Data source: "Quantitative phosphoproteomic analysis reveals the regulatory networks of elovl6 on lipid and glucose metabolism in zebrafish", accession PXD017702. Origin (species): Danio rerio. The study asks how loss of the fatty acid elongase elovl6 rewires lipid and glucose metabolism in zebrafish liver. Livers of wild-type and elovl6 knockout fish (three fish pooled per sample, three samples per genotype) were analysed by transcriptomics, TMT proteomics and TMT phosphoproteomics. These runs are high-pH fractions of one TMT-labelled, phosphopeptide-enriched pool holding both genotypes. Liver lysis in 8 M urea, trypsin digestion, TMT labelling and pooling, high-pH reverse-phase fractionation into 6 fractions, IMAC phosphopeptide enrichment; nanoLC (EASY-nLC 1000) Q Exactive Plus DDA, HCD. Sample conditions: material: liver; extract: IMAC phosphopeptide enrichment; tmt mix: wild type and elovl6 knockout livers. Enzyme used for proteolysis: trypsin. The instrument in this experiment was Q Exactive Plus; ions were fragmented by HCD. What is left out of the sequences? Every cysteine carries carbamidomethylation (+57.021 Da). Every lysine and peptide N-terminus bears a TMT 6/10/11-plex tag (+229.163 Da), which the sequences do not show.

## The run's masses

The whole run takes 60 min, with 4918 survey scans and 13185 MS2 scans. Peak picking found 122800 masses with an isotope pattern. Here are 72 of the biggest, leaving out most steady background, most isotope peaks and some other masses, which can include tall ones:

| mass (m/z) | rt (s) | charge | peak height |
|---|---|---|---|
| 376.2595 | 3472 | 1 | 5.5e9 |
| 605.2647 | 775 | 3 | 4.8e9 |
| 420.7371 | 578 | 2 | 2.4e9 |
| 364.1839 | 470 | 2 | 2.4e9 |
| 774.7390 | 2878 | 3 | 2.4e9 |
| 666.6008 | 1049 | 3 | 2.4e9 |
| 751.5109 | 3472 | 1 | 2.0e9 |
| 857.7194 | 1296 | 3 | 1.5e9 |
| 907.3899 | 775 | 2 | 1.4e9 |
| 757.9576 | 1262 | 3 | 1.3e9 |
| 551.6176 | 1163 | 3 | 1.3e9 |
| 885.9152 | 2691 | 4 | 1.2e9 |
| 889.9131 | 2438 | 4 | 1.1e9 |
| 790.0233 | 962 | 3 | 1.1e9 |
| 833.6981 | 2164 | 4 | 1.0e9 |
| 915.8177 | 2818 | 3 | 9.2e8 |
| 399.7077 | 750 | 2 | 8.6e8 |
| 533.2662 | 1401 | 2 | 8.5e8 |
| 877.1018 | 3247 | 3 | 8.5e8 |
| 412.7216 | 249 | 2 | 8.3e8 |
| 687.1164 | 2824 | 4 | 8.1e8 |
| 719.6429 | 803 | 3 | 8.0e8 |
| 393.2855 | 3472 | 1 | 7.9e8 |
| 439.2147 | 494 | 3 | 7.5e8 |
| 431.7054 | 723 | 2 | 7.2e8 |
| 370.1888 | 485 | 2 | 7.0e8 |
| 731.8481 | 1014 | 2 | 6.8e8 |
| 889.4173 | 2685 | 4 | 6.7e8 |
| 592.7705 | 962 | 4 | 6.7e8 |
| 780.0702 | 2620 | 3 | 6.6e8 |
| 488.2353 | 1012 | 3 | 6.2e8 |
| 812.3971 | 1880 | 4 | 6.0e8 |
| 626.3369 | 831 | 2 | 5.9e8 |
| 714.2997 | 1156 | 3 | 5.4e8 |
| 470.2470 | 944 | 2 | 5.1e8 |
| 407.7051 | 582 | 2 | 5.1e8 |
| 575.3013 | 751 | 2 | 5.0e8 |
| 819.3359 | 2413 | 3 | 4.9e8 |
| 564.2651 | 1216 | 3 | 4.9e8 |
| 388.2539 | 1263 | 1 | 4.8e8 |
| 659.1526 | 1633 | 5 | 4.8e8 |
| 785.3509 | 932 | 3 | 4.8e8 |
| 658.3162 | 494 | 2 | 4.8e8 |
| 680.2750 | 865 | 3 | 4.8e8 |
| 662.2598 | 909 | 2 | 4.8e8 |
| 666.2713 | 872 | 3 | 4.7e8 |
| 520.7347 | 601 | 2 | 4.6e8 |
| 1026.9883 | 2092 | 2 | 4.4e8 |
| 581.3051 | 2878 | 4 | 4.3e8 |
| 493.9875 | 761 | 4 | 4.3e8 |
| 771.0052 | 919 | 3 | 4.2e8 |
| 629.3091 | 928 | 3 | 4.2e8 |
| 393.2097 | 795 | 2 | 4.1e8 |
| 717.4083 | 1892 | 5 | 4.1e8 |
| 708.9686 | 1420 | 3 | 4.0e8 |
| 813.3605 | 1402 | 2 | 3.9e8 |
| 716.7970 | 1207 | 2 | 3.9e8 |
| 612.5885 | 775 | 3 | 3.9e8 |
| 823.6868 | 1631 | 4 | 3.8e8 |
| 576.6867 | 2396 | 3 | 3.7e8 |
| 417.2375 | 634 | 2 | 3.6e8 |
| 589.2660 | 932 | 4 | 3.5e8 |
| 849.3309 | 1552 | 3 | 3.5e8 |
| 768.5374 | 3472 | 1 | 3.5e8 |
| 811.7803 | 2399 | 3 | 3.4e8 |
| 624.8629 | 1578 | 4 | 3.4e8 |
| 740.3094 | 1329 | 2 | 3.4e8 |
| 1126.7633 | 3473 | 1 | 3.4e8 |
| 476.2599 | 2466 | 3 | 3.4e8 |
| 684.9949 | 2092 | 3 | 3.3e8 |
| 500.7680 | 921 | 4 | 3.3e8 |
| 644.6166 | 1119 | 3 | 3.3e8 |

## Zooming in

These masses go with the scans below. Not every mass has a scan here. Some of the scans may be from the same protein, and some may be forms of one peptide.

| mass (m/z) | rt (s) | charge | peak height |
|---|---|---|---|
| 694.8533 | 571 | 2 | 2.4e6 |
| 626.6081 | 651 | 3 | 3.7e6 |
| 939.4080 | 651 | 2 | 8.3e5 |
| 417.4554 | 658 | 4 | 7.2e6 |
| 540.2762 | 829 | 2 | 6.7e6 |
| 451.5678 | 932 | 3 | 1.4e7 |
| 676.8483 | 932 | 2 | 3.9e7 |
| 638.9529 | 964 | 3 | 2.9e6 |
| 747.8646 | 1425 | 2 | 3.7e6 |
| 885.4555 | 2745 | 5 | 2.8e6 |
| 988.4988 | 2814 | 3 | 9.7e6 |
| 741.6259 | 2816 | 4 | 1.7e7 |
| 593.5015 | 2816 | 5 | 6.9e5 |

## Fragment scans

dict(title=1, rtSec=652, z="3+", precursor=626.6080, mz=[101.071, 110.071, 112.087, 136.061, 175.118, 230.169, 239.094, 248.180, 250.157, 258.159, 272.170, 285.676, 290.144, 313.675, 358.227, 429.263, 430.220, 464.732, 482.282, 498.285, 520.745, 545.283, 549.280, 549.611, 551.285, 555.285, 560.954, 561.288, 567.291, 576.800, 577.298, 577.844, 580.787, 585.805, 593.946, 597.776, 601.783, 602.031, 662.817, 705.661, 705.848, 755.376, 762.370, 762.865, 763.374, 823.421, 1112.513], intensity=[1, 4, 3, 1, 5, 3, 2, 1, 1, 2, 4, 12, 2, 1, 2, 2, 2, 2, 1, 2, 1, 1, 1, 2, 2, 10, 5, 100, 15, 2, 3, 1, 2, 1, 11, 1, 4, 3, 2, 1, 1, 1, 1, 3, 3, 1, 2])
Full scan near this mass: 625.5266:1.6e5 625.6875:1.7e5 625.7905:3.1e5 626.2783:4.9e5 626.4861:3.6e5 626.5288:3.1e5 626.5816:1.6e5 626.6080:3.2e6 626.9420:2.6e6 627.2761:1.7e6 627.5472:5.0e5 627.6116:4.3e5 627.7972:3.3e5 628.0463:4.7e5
Candidate: QAS(ph)QQS(ph)SSDAARPR
Estimated probability: 0.90
Other possibilities: QAS(ph)QQSS(ph)SDAARPR [0.10]
The doubt is over which residue is modified.
Source protein: KICSTOR complex protein SZT2 isoform X1 (szt2, A0AC58JT36)
Fragment annotation (best match): 101.07 = immonium Q; 112.09 = immonium R-NH3; 175.12 = y1; 230.17 = whole tag; 250.16 = y4++; 272.17 = y2; 285.68 = y5++; 358.23 = b1; 429.26 = b2; 430.22 = y8++; 464.73 = y9-H3PO4++; 482.28 = y4-NH3; 498.29 = b3-H3PO4; 593.95 = p-H3PO4+++; 755.38 = y7-NH3

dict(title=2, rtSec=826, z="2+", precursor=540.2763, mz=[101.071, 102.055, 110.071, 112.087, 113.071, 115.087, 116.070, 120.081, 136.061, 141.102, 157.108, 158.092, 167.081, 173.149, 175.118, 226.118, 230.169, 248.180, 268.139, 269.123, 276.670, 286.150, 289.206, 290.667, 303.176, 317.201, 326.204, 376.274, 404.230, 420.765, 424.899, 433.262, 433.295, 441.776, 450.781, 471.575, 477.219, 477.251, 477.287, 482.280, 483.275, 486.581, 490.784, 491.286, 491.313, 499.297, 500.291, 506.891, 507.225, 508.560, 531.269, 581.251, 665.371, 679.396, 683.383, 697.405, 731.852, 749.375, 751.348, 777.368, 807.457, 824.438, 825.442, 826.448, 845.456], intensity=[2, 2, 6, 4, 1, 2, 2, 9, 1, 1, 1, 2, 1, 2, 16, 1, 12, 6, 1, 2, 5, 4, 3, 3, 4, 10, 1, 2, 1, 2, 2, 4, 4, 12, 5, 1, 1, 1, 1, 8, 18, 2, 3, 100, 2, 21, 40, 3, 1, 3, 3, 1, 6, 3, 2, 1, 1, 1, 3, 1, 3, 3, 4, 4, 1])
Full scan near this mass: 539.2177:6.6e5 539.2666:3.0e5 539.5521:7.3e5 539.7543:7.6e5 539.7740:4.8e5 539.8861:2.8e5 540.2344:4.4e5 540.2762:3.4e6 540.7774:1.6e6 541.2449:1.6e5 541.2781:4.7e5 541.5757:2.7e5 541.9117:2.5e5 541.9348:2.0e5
Candidate: SPS(ph)PVQR
Estimated probability: 0.85
Other possibilities: S(ph)PSPVQR [0.10]
The doubt is over which residue is modified.
Source protein: Probable helicase with zinc finger domain (helz, Q6NYU2)
Fragment annotation (best match): 101.07 = immonium Q; 112.09 = immonium R-NH3; 157.11 = y1-H2O; 158.09 = y1-NH3; 175.12 = y1; 230.17 = whole tag; 286.15 = y2-NH3; 289.21 = a1; 303.18 = y2; 317.20 = b1; 483.28 = b3-H3PO4; 491.29 = p-H3PO4++; 499.30 = y4; 531.27 = p-H2O++; 581.25 = b3; 665.37 = y6-H3PO4; 679.40 = b5-H3PO4; 749.38 = a5; 777.37 = b5; 807.46 = b6-H3PO4

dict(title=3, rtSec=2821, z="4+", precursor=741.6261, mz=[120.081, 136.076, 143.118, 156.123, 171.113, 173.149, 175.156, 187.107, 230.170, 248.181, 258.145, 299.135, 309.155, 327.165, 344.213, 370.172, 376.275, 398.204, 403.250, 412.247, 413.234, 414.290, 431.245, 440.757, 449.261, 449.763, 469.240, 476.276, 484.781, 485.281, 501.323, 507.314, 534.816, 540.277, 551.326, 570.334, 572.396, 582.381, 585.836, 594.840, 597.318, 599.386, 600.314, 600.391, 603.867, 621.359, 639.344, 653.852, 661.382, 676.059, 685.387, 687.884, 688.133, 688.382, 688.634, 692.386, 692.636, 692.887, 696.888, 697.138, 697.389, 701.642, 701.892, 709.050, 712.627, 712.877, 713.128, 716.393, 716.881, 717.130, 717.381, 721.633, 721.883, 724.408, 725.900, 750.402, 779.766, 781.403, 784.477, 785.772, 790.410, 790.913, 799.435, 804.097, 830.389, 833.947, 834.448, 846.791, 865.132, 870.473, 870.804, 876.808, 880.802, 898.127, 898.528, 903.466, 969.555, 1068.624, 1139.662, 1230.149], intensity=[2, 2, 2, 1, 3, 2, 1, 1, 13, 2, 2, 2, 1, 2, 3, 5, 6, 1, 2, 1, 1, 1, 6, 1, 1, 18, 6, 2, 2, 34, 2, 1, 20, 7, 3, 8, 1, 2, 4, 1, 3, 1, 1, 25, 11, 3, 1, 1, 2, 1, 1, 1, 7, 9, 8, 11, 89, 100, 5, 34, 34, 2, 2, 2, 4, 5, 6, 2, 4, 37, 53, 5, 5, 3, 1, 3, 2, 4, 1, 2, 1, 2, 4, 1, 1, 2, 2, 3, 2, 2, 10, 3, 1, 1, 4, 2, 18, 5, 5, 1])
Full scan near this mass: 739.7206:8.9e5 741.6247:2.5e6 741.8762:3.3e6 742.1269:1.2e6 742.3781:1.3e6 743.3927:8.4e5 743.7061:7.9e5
Candidate: NSPS(ph)FKS(ph)FEDKVENMK
Estimated probability: 0.85
Other possibilities: NS(ph)PSFKS(ph)FEDKVENMK [0.10]
The doubt is over which residue is modified.
Source protein: Tpd52 like 2a isoform X1 (tpd52l2a, A0A8M2BEH5)
Fragment annotation (best match): 120.08 = immonium F; 230.17 = whole tag; 344.21 = b1; 376.28 = y1; 403.25 = a2; 413.23 = b2-H2O; 431.25 = b2; 507.31 = y2; 551.33 = b6-H3PO4++; 597.32 = b4-H3PO4; 600.31 = b6++; 603.87 = y6++; 621.36 = y3; 661.38 = y7++; 717.13 = p-H3PO4++++; 717.38 = p-H3PO4++++ iso1; 725.90 = y8++; 750.40 = y4; 799.44 = y9++; 830.39 = b10-H3PO4++; 833.95 = y10-H3PO4++; 834.45 = y10-H3PO4++ iso1

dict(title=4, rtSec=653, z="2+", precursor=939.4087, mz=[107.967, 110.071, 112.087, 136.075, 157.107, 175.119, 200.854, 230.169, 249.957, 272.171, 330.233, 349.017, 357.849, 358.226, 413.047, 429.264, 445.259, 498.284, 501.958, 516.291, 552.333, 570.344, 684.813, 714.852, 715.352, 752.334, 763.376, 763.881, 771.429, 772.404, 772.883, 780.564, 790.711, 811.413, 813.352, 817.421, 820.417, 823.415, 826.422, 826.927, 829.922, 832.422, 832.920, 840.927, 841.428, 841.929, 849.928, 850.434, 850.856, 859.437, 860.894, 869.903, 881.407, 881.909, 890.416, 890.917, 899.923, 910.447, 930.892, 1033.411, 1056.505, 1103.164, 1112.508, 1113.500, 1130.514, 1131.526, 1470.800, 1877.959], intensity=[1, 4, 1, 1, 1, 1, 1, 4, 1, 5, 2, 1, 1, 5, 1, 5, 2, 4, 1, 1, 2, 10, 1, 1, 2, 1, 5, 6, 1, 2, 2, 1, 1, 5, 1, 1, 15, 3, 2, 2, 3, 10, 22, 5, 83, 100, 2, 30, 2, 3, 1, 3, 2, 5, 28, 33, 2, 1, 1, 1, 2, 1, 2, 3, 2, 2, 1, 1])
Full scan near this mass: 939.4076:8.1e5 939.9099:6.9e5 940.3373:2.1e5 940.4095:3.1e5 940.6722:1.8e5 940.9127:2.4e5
Candidate: QASQQSS(ph)S(ph)DAARPR
Estimated probability: 0.50
Other possibilities: QAS(ph)QQS(ph)SSDAARPR [0.35]; QAS(ph)QQSS(ph)SDAARPR [0.10]
The doubt is over which residue is modified.
Source protein: KICSTOR complex protein SZT2 isoform X1 (szt2, A0AC58JT36)
Fragment annotation (best match): 112.09 = immonium R-NH3; 157.11 = y1-H2O; 175.12 = y1; 230.17 = whole tag; 272.17 = y2; 330.23 = a1; 358.23 = b1; 429.26 = b2; 498.28 = b3-H2O; 516.29 = b3; 570.34 = y5; 772.40 = b5; 841.43 = b6-H2O; 859.44 = b6; 890.42 = p-H3PO4++; 890.92 = p-H3PO4++ iso1; 930.89 = p-NH3++

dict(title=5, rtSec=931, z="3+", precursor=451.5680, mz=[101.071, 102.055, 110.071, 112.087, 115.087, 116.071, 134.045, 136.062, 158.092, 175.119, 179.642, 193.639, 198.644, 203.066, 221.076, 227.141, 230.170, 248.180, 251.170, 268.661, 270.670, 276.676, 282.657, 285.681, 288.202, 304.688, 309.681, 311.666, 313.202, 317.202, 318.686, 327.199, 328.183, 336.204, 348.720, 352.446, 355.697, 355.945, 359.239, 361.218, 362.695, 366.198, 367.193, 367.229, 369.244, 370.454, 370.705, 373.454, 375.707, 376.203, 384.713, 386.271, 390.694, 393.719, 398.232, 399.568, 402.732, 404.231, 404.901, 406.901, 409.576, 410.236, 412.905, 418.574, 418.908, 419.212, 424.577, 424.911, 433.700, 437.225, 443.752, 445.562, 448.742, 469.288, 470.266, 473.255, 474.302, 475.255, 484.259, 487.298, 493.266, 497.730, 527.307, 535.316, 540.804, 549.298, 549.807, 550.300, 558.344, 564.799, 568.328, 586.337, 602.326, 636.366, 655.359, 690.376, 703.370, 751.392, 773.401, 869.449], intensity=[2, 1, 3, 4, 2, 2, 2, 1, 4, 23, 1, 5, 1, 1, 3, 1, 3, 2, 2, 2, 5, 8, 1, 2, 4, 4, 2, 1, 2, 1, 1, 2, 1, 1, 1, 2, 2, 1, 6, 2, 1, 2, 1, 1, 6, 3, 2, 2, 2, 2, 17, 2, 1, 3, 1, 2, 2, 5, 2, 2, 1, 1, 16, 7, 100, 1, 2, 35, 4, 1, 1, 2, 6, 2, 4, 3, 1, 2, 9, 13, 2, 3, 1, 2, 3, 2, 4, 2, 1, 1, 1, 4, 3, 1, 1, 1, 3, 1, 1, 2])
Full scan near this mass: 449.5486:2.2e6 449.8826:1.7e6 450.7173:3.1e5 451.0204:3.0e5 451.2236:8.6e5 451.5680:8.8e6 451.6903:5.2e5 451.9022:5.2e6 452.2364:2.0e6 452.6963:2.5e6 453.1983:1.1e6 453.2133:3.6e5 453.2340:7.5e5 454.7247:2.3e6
Candidate: RPS(ph)TDQALR
Estimated probability: 0.98
Source protein: KICSTOR complex protein SZT2 isoform X1 (szt2, A0AC58JT36)
Fragment annotation: 101.07 = immonium Q; 112.09 = immonium R-NH3; 158.09 = y1-NH3; 175.12 = y1; 193.64 = b1++; 230.17 = whole tag; 276.68 = b3-H3PO4++; 288.20 = y2; 327.20 = b4-H3PO4++; 359.24 = y3; 384.71 = b5-H3PO4++; 386.27 = b1; 418.91 = p-H3PO4+++; 433.70 = b5++; 445.56 = p-H2O+++; 448.74 = b6-H3PO4++; 469.29 = y4-H2O; 470.27 = y4-NH3; 484.26 = b7-H3PO4++; 487.30 = y4; 497.73 = b6++; 540.80 = b8-H3PO4++; 602.33 = y5; 703.37 = y6; 869.45 = y8-H3PO4

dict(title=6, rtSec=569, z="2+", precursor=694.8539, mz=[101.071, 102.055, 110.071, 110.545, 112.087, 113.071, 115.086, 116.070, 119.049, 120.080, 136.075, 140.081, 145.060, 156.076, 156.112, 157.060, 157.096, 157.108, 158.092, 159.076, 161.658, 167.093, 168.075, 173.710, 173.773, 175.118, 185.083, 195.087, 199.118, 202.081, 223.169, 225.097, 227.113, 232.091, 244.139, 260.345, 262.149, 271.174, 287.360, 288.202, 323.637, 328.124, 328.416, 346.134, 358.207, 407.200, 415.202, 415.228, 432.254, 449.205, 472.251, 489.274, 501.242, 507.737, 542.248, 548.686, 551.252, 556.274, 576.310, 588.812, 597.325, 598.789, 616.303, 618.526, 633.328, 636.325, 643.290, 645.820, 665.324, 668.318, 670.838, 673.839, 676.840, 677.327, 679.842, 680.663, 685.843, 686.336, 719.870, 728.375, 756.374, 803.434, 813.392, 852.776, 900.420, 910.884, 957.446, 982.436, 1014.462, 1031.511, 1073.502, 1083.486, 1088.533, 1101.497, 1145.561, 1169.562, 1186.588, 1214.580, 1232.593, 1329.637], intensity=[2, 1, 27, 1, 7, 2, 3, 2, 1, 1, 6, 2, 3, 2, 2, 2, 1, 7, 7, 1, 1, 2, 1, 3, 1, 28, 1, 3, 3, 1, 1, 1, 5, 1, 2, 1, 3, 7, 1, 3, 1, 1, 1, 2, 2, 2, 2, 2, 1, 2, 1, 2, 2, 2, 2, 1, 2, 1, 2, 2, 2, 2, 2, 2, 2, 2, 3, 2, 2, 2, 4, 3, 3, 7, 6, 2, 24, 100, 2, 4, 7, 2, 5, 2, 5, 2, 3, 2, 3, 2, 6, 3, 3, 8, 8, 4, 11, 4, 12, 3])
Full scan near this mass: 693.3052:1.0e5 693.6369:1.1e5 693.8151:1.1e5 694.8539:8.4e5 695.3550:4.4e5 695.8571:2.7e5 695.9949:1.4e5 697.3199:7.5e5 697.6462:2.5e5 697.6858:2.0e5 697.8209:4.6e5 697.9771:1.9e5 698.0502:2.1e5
Candidate: not identified

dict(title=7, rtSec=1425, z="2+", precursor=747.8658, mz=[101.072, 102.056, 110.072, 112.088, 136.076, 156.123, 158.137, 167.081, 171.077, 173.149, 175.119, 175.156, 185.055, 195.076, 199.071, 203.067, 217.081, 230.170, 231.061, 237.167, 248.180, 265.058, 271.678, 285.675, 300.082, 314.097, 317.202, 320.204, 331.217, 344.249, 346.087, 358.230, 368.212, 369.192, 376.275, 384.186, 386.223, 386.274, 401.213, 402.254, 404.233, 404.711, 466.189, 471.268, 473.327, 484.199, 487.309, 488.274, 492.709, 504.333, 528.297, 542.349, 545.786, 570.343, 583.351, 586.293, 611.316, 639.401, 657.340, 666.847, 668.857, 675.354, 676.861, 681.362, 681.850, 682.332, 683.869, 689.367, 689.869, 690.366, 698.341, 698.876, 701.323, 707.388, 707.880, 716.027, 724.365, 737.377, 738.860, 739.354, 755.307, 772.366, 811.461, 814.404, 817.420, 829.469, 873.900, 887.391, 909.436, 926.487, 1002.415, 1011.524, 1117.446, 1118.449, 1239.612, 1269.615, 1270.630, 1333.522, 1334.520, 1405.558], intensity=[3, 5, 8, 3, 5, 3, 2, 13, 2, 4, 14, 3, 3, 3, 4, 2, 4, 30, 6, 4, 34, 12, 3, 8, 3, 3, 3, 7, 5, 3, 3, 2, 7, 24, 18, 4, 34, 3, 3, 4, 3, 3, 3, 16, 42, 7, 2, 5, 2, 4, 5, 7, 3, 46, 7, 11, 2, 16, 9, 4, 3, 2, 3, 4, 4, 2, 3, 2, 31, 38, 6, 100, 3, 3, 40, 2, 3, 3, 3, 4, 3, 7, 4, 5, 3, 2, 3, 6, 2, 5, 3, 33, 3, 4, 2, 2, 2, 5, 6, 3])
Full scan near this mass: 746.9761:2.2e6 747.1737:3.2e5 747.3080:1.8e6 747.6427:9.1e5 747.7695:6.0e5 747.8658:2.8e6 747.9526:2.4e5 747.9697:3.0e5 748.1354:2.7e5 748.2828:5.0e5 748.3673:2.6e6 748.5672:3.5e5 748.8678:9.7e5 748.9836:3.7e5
Candidate: no confident match

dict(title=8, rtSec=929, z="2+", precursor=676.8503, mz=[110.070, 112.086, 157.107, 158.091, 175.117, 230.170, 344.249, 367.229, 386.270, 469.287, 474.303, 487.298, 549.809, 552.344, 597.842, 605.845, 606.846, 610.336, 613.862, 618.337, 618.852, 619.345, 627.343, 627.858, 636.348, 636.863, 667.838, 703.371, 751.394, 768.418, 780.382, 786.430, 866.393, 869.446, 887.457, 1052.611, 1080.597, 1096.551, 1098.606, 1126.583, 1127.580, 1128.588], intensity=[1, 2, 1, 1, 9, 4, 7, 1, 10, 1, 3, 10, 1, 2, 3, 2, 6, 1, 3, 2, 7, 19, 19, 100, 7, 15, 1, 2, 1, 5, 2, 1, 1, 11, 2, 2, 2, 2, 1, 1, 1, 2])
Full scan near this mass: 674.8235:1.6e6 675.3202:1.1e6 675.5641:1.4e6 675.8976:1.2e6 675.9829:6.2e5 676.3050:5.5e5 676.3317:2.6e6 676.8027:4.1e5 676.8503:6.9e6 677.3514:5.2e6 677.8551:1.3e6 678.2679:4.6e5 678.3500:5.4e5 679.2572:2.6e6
The same neutral mass as scan 5, at another charge and at about the same time. Recurring here: that scan's b1, y1, y4 and y6.
Candidate: RPS(ph)TDQALR
Estimated probability: 0.98
Source protein: KICSTOR complex protein SZT2 isoform X1 (szt2, A0AC58JT36)
Fragment annotation: 112.09 = immonium R-NH3; 157.11 = y1-H2O; 158.09 = y1-NH3; 175.12 = y1; 230.17 = whole tag; 386.27 = b1; 469.29 = y4-H2O; 487.30 = y4; 552.34 = b3-H3PO4; 627.86 = p-H3PO4++; 667.84 = p-H2O++; 703.37 = y6; 768.42 = b5-H3PO4; 866.39 = b5; 869.45 = y8-H3PO4; 1080.60 = b8-H3PO4

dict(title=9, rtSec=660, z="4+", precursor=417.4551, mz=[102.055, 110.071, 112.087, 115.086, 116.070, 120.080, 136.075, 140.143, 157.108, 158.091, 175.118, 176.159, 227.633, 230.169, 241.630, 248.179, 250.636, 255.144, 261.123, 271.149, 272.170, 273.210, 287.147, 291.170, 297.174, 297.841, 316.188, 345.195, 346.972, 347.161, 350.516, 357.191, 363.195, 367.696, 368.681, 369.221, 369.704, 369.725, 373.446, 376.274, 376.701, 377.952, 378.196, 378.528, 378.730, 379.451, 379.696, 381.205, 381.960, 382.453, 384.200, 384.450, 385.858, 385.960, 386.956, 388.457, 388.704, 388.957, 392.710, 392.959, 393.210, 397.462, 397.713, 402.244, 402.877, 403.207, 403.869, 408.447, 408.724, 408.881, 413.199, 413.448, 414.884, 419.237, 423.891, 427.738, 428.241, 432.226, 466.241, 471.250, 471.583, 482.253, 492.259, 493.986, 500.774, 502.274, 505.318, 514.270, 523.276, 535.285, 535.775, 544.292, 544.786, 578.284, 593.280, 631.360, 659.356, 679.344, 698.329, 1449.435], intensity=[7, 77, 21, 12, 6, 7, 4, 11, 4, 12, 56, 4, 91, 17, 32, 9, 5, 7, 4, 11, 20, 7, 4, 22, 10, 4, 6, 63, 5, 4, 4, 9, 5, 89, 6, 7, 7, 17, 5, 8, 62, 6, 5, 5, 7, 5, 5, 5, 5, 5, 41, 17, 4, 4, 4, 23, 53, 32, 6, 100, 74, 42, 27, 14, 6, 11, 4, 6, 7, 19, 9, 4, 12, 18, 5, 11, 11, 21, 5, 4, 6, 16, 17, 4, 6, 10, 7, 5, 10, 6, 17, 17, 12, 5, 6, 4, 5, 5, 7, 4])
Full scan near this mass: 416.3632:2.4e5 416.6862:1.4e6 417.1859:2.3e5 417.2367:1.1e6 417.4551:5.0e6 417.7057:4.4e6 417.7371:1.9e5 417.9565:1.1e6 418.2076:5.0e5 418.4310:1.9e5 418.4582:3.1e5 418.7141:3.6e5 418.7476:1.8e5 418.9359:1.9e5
Candidate: DHSEGRRT(ph)FPR
Estimated probability: 0.75
Other possibilities: DHS(ph)EGRRTFPR [0.25]
The doubt is over which residue is modified.
Source protein: Mitogen-activated protein kinase kinase kinase 3 (map3k3, X1WGZ3)
Fragment annotation (best match): 102.06 = immonium E; 110.07 = immonium H; 112.09 = immonium R-NH3; 120.08 = immonium F; 157.11 = y1-H2O; 158.09 = y1-NH3; 175.12 = y1; 230.17 = whole tag; 241.63 = b2++; 255.14 = y2-NH3; 272.17 = y2; 345.20 = b1; 392.96 = p-H3PO4++++; 393.21 = p-H3PO4++++ iso1; 413.20 = p-NH3++++; 413.45 = p-NH3++++ iso1; 419.24 = y3; 482.25 = b2; 500.77 = y8-H3PO4++; 502.27 = y4-H3PO4; 544.29 = y9-H3PO4++; 593.28 = y9++; 698.33 = b4

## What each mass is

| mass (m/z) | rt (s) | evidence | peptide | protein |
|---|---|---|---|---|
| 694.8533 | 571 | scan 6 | unknown | - |
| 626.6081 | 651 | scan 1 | QAS(ph)QQS(ph)SSDAARPR (site uncertain) | szt2 |
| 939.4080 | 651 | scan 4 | QASQQSS(ph)S(ph)DAARPR (site uncertain) | szt2 |
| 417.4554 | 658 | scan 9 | DHSEGRRT(ph)FPR (site uncertain) | map3k3 |
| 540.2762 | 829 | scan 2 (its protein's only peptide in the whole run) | SPS(ph)PVQR (site uncertain) | helz (rests on one peptide) |
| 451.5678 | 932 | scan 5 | RPS(ph)TDQALR | szt2 |
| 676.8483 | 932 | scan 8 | RPS(ph)TDQALR | szt2 |
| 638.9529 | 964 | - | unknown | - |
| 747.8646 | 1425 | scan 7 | unknown | - |
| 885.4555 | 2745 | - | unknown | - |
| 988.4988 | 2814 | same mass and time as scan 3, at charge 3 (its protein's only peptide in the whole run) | NSPS(ph)FKS(ph)FEDKVENMK (site uncertain) | tpd52l2a (rests on one peptide) |
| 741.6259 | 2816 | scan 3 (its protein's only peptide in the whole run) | NSPS(ph)FKS(ph)FEDKVENMK (site uncertain) | tpd52l2a (rests on one peptide) |
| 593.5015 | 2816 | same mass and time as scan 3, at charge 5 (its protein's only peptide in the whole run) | NSPS(ph)FKS(ph)FEDKVENMK (site uncertain) | tpd52l2a (rests on one peptide) |

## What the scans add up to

- Scans 1, 4, 5 and 8: 2 peptides of KICSTOR complex protein SZT2 isoform X1 (szt2, A0AC58JT36). These scans cover residues 1264-1277 and 2543-2551 of its 3666 residues.